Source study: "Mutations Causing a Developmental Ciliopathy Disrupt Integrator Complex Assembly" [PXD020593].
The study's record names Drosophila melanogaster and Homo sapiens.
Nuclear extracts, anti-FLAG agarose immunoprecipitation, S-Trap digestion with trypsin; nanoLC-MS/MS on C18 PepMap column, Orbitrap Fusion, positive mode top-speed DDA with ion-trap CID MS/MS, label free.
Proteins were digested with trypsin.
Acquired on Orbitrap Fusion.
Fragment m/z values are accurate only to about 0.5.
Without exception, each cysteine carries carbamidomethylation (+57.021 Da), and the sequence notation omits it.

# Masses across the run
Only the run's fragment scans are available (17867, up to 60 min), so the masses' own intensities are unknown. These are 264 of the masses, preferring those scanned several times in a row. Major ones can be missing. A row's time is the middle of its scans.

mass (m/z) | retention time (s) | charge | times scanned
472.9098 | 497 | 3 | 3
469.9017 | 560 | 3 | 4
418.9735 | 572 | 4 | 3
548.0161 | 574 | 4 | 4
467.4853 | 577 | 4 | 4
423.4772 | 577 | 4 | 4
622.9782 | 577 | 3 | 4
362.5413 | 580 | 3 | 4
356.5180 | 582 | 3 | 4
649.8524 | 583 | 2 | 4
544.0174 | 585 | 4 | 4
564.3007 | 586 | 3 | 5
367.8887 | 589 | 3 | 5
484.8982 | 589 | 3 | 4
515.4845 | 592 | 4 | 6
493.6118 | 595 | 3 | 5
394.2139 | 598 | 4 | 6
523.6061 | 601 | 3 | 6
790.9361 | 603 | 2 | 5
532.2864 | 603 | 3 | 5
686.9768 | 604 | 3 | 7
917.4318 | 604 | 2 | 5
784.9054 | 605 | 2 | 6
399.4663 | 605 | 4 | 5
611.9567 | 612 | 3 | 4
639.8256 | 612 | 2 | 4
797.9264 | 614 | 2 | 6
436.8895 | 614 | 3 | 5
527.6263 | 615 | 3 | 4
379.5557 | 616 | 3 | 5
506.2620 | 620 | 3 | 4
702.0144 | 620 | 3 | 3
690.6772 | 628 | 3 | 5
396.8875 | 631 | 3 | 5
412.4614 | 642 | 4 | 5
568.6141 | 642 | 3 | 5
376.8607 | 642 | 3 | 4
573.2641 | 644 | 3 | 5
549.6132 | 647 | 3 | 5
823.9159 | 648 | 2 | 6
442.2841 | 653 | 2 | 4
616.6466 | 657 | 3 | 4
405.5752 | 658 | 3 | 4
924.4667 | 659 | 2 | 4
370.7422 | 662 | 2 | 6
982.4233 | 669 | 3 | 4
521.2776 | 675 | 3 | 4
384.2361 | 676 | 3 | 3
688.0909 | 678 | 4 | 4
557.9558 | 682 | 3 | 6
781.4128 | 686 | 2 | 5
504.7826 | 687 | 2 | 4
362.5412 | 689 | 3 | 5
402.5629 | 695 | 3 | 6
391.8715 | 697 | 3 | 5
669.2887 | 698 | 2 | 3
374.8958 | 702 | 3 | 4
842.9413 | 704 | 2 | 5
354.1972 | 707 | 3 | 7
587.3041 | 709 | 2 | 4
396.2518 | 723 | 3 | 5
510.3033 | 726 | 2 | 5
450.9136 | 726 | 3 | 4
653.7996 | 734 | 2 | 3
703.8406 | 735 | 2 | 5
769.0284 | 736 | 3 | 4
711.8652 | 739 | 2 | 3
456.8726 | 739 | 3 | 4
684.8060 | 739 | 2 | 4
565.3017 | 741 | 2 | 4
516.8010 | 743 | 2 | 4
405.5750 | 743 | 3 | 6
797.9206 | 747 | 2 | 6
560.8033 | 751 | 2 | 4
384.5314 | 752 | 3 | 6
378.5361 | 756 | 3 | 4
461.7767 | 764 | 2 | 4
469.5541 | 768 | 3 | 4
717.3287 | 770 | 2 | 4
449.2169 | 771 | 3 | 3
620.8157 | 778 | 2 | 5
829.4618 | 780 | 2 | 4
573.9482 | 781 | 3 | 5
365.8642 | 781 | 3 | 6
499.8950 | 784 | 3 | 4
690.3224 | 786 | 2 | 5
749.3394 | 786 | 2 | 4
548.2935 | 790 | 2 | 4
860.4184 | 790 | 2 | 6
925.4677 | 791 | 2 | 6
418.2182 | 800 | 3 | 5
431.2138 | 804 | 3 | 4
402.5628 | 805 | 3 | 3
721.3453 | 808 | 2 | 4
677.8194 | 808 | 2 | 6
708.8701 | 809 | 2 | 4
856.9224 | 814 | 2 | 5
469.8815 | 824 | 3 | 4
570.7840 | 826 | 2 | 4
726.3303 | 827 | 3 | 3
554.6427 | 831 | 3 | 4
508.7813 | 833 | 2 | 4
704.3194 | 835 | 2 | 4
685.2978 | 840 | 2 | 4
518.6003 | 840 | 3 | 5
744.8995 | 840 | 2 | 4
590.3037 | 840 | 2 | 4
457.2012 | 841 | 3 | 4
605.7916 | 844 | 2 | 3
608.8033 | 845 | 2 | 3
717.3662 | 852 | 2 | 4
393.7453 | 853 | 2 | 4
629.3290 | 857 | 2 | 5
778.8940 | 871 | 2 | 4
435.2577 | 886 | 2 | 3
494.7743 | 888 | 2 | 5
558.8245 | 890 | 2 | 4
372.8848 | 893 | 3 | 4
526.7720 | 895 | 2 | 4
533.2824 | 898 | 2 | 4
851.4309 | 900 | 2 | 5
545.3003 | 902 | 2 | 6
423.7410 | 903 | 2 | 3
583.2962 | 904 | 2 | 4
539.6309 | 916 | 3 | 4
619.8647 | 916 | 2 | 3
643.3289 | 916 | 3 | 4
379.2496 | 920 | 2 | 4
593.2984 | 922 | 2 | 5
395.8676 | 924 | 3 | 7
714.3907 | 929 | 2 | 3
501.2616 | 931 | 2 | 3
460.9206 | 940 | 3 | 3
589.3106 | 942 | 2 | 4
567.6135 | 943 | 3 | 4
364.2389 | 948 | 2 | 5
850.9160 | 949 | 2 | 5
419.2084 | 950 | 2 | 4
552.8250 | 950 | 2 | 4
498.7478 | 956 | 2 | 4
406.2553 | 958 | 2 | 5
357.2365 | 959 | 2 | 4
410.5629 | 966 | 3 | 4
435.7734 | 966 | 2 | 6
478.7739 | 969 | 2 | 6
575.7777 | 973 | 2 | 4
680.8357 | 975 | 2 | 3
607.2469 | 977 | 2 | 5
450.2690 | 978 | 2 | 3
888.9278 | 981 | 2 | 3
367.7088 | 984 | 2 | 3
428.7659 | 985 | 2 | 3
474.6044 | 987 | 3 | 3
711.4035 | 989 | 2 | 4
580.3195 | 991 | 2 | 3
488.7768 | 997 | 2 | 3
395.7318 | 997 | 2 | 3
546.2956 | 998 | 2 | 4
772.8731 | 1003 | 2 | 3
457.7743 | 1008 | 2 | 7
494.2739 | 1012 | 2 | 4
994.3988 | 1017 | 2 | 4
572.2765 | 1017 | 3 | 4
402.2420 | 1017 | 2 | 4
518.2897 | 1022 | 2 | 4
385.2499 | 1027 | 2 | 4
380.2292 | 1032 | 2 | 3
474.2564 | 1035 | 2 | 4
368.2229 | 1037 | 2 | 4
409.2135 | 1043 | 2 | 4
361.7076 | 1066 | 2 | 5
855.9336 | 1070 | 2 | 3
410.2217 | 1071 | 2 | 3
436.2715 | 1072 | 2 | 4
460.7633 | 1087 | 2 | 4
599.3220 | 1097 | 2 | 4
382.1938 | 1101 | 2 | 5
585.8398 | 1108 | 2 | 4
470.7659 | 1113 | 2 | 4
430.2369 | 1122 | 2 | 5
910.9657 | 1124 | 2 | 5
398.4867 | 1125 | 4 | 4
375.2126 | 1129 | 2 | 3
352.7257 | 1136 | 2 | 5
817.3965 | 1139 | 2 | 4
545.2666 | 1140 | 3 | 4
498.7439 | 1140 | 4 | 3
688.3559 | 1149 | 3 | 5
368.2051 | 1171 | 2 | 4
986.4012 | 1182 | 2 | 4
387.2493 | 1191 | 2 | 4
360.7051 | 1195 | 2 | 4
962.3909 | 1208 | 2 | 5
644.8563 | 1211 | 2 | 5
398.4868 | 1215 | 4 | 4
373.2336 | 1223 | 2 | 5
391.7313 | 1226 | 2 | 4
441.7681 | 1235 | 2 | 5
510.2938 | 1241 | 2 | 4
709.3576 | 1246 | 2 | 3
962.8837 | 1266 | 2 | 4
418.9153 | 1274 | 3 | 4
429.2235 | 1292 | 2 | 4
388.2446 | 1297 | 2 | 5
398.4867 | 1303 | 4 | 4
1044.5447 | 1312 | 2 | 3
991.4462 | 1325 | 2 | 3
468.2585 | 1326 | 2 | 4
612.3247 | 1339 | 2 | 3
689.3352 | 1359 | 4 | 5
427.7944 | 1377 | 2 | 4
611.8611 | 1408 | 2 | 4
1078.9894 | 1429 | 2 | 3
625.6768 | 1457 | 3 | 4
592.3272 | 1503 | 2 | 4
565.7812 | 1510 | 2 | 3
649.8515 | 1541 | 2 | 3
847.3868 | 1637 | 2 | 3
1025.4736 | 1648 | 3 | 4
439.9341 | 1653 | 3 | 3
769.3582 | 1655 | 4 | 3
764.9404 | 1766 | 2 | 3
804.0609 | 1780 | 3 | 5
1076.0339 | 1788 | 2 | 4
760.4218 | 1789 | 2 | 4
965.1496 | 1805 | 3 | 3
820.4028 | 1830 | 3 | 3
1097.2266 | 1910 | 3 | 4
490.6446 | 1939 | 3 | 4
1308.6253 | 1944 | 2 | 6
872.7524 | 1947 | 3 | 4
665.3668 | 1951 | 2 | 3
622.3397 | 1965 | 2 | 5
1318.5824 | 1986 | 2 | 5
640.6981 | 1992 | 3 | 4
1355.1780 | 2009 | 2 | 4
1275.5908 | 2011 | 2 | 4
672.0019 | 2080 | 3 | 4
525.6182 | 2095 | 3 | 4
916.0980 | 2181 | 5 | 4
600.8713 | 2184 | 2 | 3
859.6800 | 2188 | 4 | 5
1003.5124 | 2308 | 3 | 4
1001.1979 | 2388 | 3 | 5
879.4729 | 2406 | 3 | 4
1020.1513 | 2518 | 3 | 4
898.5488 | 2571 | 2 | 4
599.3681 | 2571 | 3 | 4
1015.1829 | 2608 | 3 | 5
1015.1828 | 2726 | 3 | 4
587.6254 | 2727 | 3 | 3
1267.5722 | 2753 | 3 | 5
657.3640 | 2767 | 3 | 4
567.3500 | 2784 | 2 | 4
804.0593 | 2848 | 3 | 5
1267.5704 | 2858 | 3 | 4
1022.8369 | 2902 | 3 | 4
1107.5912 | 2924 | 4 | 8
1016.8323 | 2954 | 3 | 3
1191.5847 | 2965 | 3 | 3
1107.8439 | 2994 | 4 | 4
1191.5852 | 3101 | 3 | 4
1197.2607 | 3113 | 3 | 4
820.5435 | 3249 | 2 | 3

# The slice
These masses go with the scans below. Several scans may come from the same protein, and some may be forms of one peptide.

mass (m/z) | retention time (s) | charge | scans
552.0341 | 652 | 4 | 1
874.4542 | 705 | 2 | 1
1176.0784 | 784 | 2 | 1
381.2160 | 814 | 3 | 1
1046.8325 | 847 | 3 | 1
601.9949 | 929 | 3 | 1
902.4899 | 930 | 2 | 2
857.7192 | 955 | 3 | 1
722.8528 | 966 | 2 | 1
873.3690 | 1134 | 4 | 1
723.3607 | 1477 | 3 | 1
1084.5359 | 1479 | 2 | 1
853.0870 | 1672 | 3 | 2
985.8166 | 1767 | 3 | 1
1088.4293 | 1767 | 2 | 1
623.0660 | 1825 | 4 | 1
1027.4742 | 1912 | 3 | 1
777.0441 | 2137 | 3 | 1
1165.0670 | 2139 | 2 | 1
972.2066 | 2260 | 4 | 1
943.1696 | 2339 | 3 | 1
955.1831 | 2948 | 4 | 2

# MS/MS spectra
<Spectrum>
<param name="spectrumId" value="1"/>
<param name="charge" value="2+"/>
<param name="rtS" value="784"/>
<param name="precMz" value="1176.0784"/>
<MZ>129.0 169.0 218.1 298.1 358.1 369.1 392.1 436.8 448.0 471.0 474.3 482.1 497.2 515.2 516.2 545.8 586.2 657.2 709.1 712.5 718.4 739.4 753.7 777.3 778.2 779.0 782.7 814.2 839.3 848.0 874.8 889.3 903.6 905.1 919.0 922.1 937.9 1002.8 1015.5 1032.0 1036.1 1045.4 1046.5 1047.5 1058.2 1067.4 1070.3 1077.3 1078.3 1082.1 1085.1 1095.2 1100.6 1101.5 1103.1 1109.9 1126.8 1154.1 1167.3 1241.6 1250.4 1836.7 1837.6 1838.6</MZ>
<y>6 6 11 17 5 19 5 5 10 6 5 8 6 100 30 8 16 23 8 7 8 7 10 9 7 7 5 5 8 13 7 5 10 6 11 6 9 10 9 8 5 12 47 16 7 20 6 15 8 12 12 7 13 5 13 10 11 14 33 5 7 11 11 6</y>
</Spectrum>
First choice: TSAPSTEQGRPEPPTSAAAPAEAK, 99%
Ions assigned: [(129.0, "y1-H2O"), (218.1, "y2"), (497.2, "y5-H2O"), (515.2, "y5"), (516.2, "y5 iso1"), (586.2, "y6"), (657.2, "y7"), (718.4, "b14^2"), (839.3, "y17^2"), (848.0, "b17^2"), (919.0, "b19^2"), (1015.5, "b10"), (1046.5, "y21^2"), (1067.4, "b22^2"), (1082.1, "y22^2"), (1103.1, "b23^2"), (1167.3, "parent-H2O^2"), (1241.6, "b12"), (1836.7, "b19"), (1837.6, "b19 iso1")]

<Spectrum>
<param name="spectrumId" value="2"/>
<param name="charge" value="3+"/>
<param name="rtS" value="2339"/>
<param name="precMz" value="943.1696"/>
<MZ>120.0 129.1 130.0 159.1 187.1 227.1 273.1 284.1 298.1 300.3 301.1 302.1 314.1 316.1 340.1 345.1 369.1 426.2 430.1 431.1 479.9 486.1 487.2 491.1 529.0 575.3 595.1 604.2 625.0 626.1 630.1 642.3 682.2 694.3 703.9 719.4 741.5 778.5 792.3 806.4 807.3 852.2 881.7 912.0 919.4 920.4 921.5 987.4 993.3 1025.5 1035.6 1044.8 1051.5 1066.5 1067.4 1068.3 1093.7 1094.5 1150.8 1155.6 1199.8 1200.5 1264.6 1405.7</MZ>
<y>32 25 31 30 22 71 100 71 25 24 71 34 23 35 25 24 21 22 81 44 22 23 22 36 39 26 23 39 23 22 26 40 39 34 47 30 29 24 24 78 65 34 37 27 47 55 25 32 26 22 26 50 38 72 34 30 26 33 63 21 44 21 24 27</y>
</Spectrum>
First choice: NWEVLVGSSHILSPEIFLSDLGSLSK, 90%
Ions assigned: [(120.0, "F immonium"), (129.1, "y1-H2O"), (159.1, "W immonium"), (273.1, "a2"), (284.1, "b2-NH3"), (301.1, "b2"), (430.1, "b3"), (491.1, "y5"), (529.0, "b4"), (604.2, "y6"), (642.3, "b5"), (703.9, "y13^2"), (719.4, "y7"), (806.4, "y8"), (881.7, "b16^2"), (919.4, "y9"), (1066.5, "y10"), (1067.4, "y10 iso1"), (1093.7, "y21^2"), (1199.8, "y23^2"), (1264.6, "y24^2"), (1405.7, "y13")]

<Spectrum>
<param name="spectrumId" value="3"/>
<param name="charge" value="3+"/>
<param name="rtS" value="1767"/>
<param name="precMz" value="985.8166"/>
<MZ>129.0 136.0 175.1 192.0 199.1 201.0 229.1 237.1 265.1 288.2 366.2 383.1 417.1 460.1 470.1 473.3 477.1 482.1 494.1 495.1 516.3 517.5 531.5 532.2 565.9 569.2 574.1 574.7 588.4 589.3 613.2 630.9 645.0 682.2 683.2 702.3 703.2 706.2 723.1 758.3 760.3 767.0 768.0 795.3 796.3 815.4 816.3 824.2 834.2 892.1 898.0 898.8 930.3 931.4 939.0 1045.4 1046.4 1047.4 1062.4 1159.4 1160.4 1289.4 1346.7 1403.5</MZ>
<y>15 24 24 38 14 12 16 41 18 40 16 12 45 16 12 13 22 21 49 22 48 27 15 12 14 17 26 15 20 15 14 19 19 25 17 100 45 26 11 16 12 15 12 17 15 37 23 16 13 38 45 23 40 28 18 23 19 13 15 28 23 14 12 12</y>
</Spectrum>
First choice: YTPGPNQPDKEVLLDENDDLWVELR, 99%
Ions assigned: [(136.0, "Y immonium"), (175.1, "y1"), (237.1, "a2"), (265.1, "b2"), (288.2, "y2"), (417.1, "y3"), (516.3, "y4"), (613.2, "b6-NH3"), (702.3, "y5"), (703.2, "y5 iso1"), (758.3, "b7"), (815.4, "y6"), (816.3, "y6 iso1"), (898.0, "y23^3"), (930.3, "y7"), (931.4, "y7 iso1"), (1045.4, "y8"), (1159.4, "y9"), (1160.4, "y9 iso1"), (1403.5, "y11")]

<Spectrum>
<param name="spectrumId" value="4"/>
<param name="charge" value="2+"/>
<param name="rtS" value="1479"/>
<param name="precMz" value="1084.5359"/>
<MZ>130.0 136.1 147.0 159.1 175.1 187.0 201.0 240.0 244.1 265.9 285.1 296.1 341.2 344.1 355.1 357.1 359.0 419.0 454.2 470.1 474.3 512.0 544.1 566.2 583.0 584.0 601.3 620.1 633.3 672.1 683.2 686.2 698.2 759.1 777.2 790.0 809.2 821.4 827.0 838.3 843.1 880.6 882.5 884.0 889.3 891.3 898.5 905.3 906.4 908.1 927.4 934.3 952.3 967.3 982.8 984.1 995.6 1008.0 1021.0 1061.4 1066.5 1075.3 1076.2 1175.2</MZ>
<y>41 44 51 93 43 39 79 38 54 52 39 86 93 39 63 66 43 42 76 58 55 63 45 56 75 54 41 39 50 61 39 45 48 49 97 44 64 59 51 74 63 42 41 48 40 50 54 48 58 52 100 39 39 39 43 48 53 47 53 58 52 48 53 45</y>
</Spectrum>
First choice: ISIWTADGNNEEAALEIGHK, 90%
Ions assigned: [(147.0, "y1"), (159.1, "W immonium"), (201.0, "b2"), (296.1, "b3-H2O"), (341.2, "y3"), (454.2, "y4"), (583.0, "y5"), (601.3, "b5"), (838.3, "y8"), (967.3, "y9"), (1075.3, "parent-H2O^2")]

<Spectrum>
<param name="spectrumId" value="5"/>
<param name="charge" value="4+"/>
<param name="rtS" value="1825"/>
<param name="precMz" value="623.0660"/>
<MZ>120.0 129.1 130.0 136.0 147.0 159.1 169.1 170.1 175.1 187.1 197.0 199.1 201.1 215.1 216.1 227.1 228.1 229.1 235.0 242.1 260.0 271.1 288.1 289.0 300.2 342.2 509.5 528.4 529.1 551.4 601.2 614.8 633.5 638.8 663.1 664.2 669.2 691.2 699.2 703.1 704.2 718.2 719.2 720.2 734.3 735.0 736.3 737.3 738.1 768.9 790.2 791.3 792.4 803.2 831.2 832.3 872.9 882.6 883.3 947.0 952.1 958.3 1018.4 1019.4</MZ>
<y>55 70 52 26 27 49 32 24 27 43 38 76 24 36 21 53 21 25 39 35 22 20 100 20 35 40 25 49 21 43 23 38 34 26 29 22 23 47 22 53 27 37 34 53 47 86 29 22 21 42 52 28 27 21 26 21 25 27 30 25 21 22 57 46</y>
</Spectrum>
First choice: WTPVIKDIMEDCIEDKLDLR, 99%
Ions assigned: [(159.1, "W immonium"), (175.1, "y1"), (260.0, "a2"), (271.1, "y2-NH3 or b2-NH3"), (288.1, "y2 or b2"), (638.8, "y10^2"), (735.0, "y18^3 or b18^3"), (768.9, "y12^2"), (883.3, "y14^2"), (947.0, "y15^2")]

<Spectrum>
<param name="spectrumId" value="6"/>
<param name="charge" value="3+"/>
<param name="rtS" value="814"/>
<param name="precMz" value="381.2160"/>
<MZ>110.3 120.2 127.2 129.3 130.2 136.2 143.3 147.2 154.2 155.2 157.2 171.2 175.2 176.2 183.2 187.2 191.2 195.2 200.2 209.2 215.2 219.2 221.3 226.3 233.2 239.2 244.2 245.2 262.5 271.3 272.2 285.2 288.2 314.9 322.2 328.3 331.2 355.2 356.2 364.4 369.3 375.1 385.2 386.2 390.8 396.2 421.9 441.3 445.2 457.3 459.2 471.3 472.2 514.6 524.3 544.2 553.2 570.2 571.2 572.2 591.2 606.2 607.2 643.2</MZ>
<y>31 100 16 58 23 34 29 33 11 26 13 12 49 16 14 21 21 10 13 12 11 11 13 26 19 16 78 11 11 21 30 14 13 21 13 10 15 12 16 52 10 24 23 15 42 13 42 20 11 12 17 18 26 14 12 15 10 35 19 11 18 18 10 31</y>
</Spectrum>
First choice: LFTHAQLSPK, 99%
Ions assigned: [(110.3, "H immonium"), (120.2, "F immonium"), (147.2, "y1"), (244.2, "y2"), (322.2, "y6^2"), (331.2, "y3"), (390.8, "y7^2"), (570.2, "b5"), (643.2, "y6")]

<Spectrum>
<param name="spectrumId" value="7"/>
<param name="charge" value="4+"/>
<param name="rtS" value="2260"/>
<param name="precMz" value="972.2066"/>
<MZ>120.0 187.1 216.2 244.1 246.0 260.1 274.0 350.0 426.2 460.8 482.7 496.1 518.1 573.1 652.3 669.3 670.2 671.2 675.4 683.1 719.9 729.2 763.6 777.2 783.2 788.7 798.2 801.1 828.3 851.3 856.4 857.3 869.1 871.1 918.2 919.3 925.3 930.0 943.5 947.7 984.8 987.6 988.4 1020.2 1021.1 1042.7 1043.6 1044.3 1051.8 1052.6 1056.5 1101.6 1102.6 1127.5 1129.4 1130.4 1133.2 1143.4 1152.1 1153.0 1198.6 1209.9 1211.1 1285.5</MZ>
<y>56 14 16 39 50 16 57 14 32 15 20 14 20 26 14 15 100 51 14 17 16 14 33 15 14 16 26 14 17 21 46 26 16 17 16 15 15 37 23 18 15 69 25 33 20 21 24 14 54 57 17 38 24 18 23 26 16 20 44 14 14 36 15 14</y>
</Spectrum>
First choice: SWEDMQNEITSFDTVEDFWSLYNHIKPPSEIK, 99%
Ions assigned: [(120.0, "F immonium"), (246.0, "a2"), (260.1, "y2"), (274.0, "b2"), (518.1, "b4"), (573.1, "y5"), (652.3, "y6-H2O"), (670.2, "y6"), (671.2, "y6 iso1"), (719.9, "y12^2"), (763.6, "y13^2"), (777.2, "b6"), (798.2, "y7"), (856.4, "y14^2"), (930.0, "y15^2"), (987.6, "y16^2"), (1020.2, "b8"), (1021.1, "b8 iso1"), (1051.8, "y17^2"), (1101.6, "y18^2"), (1133.2, "b9"), (1152.1, "y19^2"), (1209.9, "y20^2")]

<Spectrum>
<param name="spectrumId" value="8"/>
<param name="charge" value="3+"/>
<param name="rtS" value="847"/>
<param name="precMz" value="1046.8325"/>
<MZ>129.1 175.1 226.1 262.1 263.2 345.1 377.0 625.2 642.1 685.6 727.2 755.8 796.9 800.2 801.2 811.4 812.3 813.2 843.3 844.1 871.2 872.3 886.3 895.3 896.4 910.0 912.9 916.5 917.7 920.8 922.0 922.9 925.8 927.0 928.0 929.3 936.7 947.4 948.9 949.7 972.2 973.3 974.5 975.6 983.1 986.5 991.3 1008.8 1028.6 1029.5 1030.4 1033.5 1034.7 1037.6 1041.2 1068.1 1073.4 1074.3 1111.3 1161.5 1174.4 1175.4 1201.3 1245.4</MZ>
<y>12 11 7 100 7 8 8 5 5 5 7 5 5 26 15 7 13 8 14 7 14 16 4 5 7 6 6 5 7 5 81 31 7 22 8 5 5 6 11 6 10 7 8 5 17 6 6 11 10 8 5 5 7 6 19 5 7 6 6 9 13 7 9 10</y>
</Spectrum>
First choice: DVKPKEDPQETGEPAGNTATTTAPAGDDAVR, 99%
Ions assigned: [(175.1, "y1"), (345.1, "y3"), (727.2, "b13^2"), (800.2, "y8"), (801.2, "y8 iso1"), (811.4, "b15^2"), (812.3, "b7"), (813.2, "b7 iso1"), (843.3, "y18^2"), (871.2, "y9"), (947.4, "b18^2"), (972.2, "y10"), (973.3, "y10 iso1"), (983.1, "b19^2"), (1033.5, "b20^2"), (1073.4, "y11"), (1074.3, "y11 iso1"), (1161.5, "b23-NH3^2 or b23-H2O^2"), (1174.4, "y12"), (1175.4, "y12 iso1"), (1245.4, "y13")]

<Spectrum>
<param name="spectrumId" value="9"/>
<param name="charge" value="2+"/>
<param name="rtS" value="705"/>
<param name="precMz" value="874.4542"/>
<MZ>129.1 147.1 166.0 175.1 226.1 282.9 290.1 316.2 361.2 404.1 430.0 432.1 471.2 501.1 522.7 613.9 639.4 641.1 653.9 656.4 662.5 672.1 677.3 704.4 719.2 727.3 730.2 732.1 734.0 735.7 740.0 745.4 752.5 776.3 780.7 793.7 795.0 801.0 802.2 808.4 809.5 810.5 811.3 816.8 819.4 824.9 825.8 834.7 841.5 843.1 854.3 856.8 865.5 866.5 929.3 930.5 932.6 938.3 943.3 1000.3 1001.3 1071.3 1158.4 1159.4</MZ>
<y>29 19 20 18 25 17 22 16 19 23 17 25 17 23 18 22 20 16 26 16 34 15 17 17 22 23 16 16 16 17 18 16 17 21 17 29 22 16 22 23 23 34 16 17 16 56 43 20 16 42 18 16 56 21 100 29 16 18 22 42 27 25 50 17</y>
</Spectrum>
First choice: FAAAASASAAPAAGGATEKK, 90%
Ions assigned: [(290.1, "b3"), (361.2, "b4"), (404.1, "y3"), (432.1, "b5"), (501.1, "b6-H2O or y11^2"), (730.2, "b9-H2O"), (865.5, "parent-H2O^2"), (929.3, "y10"), (1000.3, "y11"), (1001.3, "y11 iso1"), (1071.3, "y12"), (1158.4, "y13"), (1159.4, "y13 iso1")]

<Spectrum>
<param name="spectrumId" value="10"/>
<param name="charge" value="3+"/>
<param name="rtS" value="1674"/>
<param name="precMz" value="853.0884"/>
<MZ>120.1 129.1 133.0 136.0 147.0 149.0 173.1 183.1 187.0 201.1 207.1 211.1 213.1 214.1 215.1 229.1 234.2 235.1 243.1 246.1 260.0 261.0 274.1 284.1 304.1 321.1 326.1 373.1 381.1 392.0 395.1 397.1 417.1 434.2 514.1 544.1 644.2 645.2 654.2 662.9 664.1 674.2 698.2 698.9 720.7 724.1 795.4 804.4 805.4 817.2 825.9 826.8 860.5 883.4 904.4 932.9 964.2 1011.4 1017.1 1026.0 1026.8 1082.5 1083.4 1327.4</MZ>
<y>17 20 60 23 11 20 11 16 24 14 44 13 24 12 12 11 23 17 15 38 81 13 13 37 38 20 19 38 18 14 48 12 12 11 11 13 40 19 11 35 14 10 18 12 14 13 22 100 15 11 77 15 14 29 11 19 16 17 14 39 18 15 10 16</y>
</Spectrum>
First choice: MQLYDVSLPDAPTDETHPLISSK, 99%
Ions assigned: [(129.1, "y1-H2O"), (136.0, "Y immonium"), (147.0, "y1"), (234.2, "y2"), (243.1, "b2-NH3"), (260.0, "b2"), (274.1, "y5^2"), (304.1, "y3-NH3"), (321.1, "y3"), (373.1, "b3"), (417.1, "y4-NH3"), (434.2, "y4"), (644.2, "y6"), (645.2, "y6 iso1"), (662.9, "y12^2"), (698.2, "y13^2"), (795.4, "y15-H2O^2"), (804.4, "y15^2"), (904.4, "y17^2"), (1011.4, "y19^2 or y9")]

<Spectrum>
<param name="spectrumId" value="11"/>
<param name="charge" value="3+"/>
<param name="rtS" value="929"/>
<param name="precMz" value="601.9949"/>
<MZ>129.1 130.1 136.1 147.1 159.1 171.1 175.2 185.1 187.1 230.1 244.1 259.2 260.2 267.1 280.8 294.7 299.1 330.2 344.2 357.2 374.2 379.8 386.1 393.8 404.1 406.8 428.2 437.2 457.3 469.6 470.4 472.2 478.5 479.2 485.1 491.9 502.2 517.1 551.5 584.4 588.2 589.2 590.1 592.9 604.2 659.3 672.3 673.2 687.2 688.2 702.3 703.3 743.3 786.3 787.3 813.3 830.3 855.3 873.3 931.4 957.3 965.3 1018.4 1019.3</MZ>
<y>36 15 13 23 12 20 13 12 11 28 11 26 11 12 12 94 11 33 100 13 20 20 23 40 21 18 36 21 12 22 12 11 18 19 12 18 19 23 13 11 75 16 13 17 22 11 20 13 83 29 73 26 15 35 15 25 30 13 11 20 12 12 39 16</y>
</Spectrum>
First choice: HEHIAVVSTQVTQNLK, 99%
Ions assigned: [(147.1, "y1"), (259.2, "b4^2"), (267.1, "b2"), (294.7, "b5^2"), (344.2, "b6^2"), (374.2, "y3"), (393.8, "b7^2"), (404.1, "b3"), (428.2, "b8-H2O^2"), (437.2, "b8^2"), (485.1, "y4-NH3"), (502.2, "y4"), (517.1, "b4"), (588.2, "b5"), (589.2, "b5 iso1"), (659.3, "a6"), (687.2, "b6"), (688.2, "b6 iso1"), (702.3, "y6"), (703.3, "y6 iso1"), (786.3, "b7"), (787.3, "b7 iso1"), (830.3, "y7"), (855.3, "b8-H2O"), (873.3, "b8"), (931.4, "y8"), (1018.4, "y9"), (1019.3, "y9 iso1")]

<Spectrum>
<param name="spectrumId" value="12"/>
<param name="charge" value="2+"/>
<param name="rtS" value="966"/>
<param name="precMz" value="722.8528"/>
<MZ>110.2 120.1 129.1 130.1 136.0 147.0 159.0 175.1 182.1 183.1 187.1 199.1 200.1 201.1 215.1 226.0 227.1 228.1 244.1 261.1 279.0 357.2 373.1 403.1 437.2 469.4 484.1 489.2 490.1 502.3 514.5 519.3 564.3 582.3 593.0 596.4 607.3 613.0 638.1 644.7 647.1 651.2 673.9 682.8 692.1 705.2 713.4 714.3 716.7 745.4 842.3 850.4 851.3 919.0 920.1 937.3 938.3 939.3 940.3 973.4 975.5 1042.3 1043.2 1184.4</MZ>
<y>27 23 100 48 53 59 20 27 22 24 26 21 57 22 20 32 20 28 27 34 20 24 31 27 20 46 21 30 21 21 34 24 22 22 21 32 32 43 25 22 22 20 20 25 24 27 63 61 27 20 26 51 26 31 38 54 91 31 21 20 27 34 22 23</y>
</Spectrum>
First choice: NIRPMWEDAANK, 90%
Ions assigned: [(129.1, "y1-H2O"), (147.0, "y1"), (159.0, "W immonium"), (200.1, "a2"), (228.1, "b2"), (244.1, "y2-NH3"), (261.1, "y2"), (403.1, "y4"), (647.1, "y6"), (713.4, "parent-H2O^2"), (1042.3, "b8"), (1043.2, "b8 iso1"), (1184.4, "b10")]

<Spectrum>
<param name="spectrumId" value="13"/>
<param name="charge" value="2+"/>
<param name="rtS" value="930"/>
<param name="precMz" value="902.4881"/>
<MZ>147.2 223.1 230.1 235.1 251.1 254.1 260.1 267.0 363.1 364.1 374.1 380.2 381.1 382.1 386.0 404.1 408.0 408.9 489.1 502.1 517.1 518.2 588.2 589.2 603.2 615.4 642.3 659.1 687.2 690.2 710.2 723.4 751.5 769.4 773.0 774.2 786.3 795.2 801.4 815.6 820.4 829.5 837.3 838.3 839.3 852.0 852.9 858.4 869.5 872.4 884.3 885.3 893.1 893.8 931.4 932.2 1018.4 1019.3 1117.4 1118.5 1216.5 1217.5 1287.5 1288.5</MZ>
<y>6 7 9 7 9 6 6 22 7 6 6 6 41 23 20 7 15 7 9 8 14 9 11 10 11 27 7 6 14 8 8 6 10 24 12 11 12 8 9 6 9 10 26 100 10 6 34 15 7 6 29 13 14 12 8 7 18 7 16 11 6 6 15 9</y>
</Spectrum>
Same neutral mass as scan 11, at another charge and at about the same time. Recurring here: scan 11's b4, b5, b6, b7, y3, y4, y8 and y9.
First choice: HEHIAVVSTQVTQNLK, 99%
Ions assigned: [(260.1, "y2"), (267.0, "b2"), (374.1, "y3"), (386.0, "b3-H2O"), (404.1, "b3"), (489.1, "a4"), (502.1, "y4"), (517.1, "b4"), (588.2, "b5"), (603.2, "y5"), (659.1, "a6"), (687.2, "b6"), (769.4, "y14^2"), (773.0, "b14^2"), (786.3, "b7"), (829.5, "b15^2"), (931.4, "y8"), (1018.4, "y9"), (1019.3, "y9 iso1"), (1117.4, "y10"), (1118.5, "y10 iso1"), (1216.5, "y11"), (1287.5, "y12"), (1288.5, "y12 iso1")]

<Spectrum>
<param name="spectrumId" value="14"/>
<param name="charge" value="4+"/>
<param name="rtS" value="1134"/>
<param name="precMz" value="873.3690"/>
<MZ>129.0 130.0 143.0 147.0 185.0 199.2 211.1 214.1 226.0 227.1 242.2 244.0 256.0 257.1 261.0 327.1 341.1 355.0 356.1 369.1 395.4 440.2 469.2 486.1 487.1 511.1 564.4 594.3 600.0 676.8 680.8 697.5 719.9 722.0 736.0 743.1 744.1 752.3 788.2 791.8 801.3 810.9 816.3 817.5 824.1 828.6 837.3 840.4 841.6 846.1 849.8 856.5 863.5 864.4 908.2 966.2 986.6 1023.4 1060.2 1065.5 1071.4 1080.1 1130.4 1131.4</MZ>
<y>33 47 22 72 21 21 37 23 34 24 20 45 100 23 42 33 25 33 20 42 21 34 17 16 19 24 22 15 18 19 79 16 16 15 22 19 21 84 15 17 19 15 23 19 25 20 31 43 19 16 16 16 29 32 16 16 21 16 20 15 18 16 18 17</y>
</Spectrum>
First choice: AALLAAAAQQQHQQLEEQHDDDDGDGDDDENQ, 90%
Ions assigned: [(129.0, "y1-H2O"), (143.0, "b2"), (147.0, "y1"), (244.0, "y2-NH3"), (256.0, "b3"), (261.0, "y2"), (327.1, "b8^2"), (341.1, "a4"), (369.1, "b4"), (440.2, "b5"), (487.1, "y4-H2O"), (511.1, "b6"), (837.3, "b16^2")]

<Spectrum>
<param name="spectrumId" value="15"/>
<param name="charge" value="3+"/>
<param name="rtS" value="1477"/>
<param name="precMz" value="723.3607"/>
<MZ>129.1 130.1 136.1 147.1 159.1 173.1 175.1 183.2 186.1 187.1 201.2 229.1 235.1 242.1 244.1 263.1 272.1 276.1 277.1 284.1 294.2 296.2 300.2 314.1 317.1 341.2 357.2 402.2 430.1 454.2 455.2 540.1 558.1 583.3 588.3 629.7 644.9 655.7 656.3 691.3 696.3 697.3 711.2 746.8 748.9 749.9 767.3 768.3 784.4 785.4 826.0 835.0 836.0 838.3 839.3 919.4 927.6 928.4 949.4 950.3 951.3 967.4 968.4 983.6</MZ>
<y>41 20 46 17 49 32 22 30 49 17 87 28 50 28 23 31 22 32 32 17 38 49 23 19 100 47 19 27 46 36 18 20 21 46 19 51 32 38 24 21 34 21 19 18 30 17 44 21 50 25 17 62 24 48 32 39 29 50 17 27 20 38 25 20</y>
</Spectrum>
The same neutral mass as scan 4, at another charge and at about the same time. Recurring here: that scan's b2, y1, y3, y4, y5, y8 and y9.
First choice: ISIWTADGNNEEAALEIGHK, 99%
Ions assigned: [(147.1, "y1"), (159.1, "W immonium"), (173.1, "a2"), (201.2, "b2"), (284.1, "y2"), (314.1, "b3"), (341.2, "y3"), (454.2, "y4"), (583.3, "y5"), (691.3, "y13^2"), (696.3, "y6"), (748.9, "y14^2"), (767.3, "y7"), (768.3, "y7 iso1"), (784.4, "y15^2"), (826.0, "y16-H2O^2"), (835.0, "y16^2"), (838.3, "y8"), (839.3, "y8 iso1"), (928.4, "y17^2"), (949.4, "y9-H2O"), (967.4, "y9"), (968.4, "y9 iso1")]

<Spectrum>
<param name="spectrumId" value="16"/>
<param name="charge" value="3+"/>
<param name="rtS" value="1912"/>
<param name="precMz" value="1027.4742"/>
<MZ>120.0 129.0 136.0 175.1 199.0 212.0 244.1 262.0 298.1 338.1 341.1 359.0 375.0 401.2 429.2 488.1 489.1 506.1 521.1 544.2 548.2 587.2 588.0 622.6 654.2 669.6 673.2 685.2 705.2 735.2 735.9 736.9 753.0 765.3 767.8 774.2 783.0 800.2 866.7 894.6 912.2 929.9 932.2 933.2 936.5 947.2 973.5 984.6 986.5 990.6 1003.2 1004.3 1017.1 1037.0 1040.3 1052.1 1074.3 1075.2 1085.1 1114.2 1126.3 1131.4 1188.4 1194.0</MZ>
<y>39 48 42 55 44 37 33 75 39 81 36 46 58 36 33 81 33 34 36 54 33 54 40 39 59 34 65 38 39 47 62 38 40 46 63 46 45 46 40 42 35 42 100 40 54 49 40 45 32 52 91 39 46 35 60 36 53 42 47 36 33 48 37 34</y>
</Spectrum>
First choice: MASSFPNPATTMAQVVATSNAAGTTGYDYR, 90%
Ions assigned: [(120.0, "F immonium"), (136.0, "Y immonium"), (175.1, "y1"), (262.0, "a3"), (338.1, "y2"), (673.2, "y5"), (735.2, "b7"), (767.8, "b15^2"), (774.2, "y6"), (932.2, "y8"), (933.2, "y8 iso1"), (947.2, "b19^2"), (1003.2, "y9"), (1004.3, "y9 iso1"), (1188.4, "y11")]

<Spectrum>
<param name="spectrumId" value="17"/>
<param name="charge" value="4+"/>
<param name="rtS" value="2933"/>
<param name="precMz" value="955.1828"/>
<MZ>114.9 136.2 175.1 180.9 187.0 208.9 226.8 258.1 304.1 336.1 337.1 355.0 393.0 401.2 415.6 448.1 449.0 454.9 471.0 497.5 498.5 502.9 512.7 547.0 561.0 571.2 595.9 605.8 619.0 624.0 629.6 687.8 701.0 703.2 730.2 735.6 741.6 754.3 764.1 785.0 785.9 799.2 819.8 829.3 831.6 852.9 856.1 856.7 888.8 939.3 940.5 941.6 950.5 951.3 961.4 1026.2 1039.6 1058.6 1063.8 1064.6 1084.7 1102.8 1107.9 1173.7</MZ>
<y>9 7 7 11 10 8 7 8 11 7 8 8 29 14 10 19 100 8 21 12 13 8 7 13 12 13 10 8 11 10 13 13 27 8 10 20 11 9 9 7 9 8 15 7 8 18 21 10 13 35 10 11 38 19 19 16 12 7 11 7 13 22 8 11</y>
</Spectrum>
First choice: no reliable match

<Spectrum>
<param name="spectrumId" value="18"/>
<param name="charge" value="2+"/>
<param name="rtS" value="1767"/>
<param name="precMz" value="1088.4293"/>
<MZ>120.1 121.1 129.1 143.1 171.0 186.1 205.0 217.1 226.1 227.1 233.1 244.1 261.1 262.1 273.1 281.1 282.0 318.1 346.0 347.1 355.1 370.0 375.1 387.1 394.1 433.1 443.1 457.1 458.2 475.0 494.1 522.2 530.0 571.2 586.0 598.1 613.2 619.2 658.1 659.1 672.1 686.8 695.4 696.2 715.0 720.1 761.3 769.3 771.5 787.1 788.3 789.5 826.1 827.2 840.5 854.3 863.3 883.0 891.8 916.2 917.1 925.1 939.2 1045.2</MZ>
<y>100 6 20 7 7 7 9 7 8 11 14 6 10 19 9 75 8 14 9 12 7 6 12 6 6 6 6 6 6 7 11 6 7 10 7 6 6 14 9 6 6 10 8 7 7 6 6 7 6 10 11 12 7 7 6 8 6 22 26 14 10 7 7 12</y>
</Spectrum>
First choice: KPESESEEEDDDMGFGLFD, 99%
Ions assigned: [(120.1, "F immonium"), (226.1, "b2"), (281.1, "y2"), (355.1, "b3"), (394.1, "y3"), (433.1, "y4-H2O"), (571.2, "b5"), (598.1, "y5"), (658.1, "b6"), (769.3, "b7-H2O"), (787.1, "b7"), (891.8, "b16^2"), (916.2, "b8"), (917.1, "b8 iso1"), (1045.2, "b9")]

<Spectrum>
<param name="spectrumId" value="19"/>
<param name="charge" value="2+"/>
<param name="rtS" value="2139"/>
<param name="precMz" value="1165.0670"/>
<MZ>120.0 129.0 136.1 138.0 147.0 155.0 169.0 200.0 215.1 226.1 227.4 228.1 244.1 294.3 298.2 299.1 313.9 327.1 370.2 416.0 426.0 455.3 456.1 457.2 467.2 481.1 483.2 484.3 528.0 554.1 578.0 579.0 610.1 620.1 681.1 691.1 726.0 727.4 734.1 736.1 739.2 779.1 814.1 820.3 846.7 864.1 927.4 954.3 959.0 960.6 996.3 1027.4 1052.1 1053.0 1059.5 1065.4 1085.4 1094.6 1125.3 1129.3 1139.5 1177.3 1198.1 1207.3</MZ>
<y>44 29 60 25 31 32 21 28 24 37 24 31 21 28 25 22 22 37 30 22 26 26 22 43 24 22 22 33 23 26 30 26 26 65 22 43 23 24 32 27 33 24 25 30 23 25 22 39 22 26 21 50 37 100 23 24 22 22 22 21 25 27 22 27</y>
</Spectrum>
First choice: GPAPSANIESDIIDESLYYFK, 99%
Ions assigned: [(120.0, "F immonium"), (129.0, "y1-H2O"), (136.1, "Y immonium"), (147.0, "y1"), (155.0, "b2"), (226.1, "b3"), (457.2, "y3"), (481.1, "b6"), (620.1, "y4"), (820.3, "y6"), (960.6, "y16^2"), (1053.0, "y18^2")]

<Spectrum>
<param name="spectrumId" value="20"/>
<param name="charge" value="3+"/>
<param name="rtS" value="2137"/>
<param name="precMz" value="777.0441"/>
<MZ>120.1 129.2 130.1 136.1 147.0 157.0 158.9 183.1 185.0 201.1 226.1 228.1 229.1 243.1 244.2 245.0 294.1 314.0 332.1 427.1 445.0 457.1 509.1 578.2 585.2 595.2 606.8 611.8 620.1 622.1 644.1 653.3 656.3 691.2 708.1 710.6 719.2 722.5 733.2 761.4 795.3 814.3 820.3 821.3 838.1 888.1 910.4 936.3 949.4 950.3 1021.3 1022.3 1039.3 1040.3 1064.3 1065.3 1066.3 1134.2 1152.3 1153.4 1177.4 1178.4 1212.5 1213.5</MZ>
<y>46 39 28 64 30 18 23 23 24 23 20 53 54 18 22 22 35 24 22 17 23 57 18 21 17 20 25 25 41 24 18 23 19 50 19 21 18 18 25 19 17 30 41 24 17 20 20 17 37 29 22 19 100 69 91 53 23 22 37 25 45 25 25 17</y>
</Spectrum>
Same neutral mass as scan 19, in a different charge state and at about the same time. Shared peaks include scan 19's y1, y3, y4 and y6.
First choice: GPAPSANIESDIIDESLYYFK, 99%
Ions assigned: [(120.1, "F immonium"), (136.1, "Y immonium"), (147.0, "y1"), (229.1, "y3^2"), (294.1, "y2"), (457.1, "y3"), (578.2, "b7-NH3"), (595.2, "b7"), (620.1, "y4"), (691.2, "b14^2 or b8-NH3"), (708.1, "b8"), (733.2, "y5"), (820.3, "y6"), (821.3, "y6 iso1"), (949.4, "y7"), (950.3, "y7 iso1"), (1021.3, "b11-H2O"), (1039.3, "b11"), (1040.3, "b11 iso1"), (1064.3, "y8"), (1065.3, "y8 iso1"), (1152.3, "b12"), (1153.4, "b12 iso1"), (1177.4, "y9"), (1178.4, "y9 iso1")]

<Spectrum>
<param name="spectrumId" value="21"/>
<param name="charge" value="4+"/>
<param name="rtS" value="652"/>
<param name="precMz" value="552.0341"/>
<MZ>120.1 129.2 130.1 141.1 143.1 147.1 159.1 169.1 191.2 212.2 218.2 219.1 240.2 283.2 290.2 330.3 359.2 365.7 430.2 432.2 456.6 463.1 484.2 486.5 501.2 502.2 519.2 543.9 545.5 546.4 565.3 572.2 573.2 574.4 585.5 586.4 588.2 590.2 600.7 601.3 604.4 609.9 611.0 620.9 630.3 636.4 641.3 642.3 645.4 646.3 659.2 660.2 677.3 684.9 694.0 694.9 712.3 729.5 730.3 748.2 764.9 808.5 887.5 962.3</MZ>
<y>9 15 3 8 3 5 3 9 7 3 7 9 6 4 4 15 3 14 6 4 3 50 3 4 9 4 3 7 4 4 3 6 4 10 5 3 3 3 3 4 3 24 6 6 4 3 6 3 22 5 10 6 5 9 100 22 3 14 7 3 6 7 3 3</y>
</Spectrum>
First choice: FAAAASASAAPAAGGATEKKEEAK, 99%
Ions assigned: [(120.1, "F immonium"), (129.2, "y1-H2O"), (147.1, "y1"), (191.2, "a2"), (218.2, "y2"), (219.1, "b2"), (290.2, "b3"), (330.3, "y3-NH3 or b8-H2O^2"), (432.2, "b5"), (463.1, "y14^3"), (501.2, "b6-H2O"), (519.2, "b6"), (574.4, "y11^2"), (590.2, "b7"), (604.4, "y5"), (609.9, "y12^2"), (645.4, "y13^2"), (659.2, "b8-H2O"), (677.3, "b8"), (684.9, "y14-H2O^2"), (694.0, "y14^2"), (729.5, "y15^2"), (764.9, "y16^2"), (808.5, "y17^2"), (887.5, "y19^2")]

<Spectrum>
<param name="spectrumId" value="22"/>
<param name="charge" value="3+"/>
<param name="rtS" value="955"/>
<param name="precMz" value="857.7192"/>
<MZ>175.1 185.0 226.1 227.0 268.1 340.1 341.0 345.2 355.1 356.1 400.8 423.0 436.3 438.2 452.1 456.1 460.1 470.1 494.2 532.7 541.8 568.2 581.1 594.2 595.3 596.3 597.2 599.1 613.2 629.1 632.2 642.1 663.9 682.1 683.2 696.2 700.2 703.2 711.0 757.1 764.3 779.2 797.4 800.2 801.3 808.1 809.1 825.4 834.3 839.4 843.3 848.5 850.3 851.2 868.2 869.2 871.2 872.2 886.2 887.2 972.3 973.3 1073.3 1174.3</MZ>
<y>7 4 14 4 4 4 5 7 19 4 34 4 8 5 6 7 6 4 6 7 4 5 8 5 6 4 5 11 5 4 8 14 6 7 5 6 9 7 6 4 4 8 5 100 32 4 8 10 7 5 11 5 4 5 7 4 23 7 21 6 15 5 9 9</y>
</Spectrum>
Against scan 8, the neutral mass is about 567.34 Da lighter. Recurring here: scan 8's y1, y3, y8, y9, y10, y11, y12 and y18^2. Shifted by that mass, divided by the ion's charge: that scan's b18^2 to 663.9 (b13^2 here).
First choice: EDPQETGEPAGNTATTTAPAGDDAVR, 99%
Ions assigned: [(175.1, "y1"), (345.2, "y3"), (400.8, "y8^2"), (452.1, "b4-H2O"), (460.1, "y4"), (470.1, "b4"), (581.1, "b5-H2O"), (599.1, "b5"), (632.2, "y6"), (663.9, "b13^2"), (682.1, "b6-H2O"), (700.2, "b6"), (703.2, "y7"), (757.1, "b7"), (800.2, "y8"), (801.3, "y8 iso1"), (843.3, "y18^2"), (868.2, "b8-H2O"), (871.2, "y9"), (872.2, "y9 iso1"), (886.2, "b8 or b18^2"), (972.3, "y10"), (973.3, "y10 iso1"), (1073.3, "y11"), (1174.3, "y12")]

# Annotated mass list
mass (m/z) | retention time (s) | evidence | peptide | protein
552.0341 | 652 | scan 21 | FAAAASASAAPAAGGATEKKEEAK | RpLP0
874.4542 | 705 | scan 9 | FAAAASASAAPAAGGATEKK | RpLP0
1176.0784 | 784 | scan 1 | TSAPSTEQGRPEPPTSAAAPAEAK | eIF4E1
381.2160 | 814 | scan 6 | LFTHAQLSPK | Rop
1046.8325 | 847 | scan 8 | DVKPKEDPQETGEPAGNTATTTAPAGDDAVR | eIF4E1
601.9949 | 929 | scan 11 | HEHIAVVSTQVTQNLK | Rop
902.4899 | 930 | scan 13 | HEHIAVVSTQVTQNLK | Rop
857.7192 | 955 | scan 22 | EDPQETGEPAGNTATTTAPAGDDAVR | eIF4E1
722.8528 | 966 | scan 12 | NIRPMWEDAANK | eIF4E1
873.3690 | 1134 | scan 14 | AALLAAAAQQQHQQLEEQHDDDDGDGDDDENQ | Dsp1
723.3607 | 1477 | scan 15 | ISIWTADGNNEEAALEIGHK | eIF4E1
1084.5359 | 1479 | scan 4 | ISIWTADGNNEEAALEIGHK | eIF4E1
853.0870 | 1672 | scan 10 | MQLYDVSLPDAPTDETHPLISSK | Rbbp5
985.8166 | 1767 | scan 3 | YTPGPNQPDKEVLLDENDDLWVELR | Rop
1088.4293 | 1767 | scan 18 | KPESESEEEDDDMGFGLFD | RpLP0
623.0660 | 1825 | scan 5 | WTPVIKDIMEDCIEDKLDLR | Rop
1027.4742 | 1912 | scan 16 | MASSFPNPATTMAQVVATSNAAGTTGYDYR | Dsp1
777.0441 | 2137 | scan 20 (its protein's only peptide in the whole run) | GPAPSANIESDIIDESLYYFK | Arpc3A (rests on one peptide)
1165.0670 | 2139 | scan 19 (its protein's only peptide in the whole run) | GPAPSANIESDIIDESLYYFK | Arpc3A (rests on one peptide)
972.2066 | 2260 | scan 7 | SWEDMQNEITSFDTVEDFWSLYNHIKPPSEIK | eIF4E1
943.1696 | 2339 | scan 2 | NWEVLVGSSHILSPEIFLSDLGSLSK | Rop
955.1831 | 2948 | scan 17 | no label | -

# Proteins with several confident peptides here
- Scans 1, 4, 7, 8, 12, 15 and 22: 6 peptides of Eukaryotic translation initiation factor 4E1 (eIF4E1, P48598). These scans cover residues 20-74, 99-130, 141-152 and 205-224 of its 259 residues.
- Scans 2, 3, 5, 6, 11 and 13: 5 peptides of Protein ROP (Rop, Q07327). These scans cover residues 277-317, 435-444, 486-505 and 570-595 of its 597 residues.
- Scans 9, 18 and 21: 3 peptides of Large ribosomal subunit protein uL10 (RpLP0, P19889). These scans cover residues 275-317 of its 317 residues.
- Scans 14 and 16: 2 peptides of High mobility group protein DSP1 (Dsp1, Q24537). These scans cover residues 66-95 and 362-393 of its 393 residues.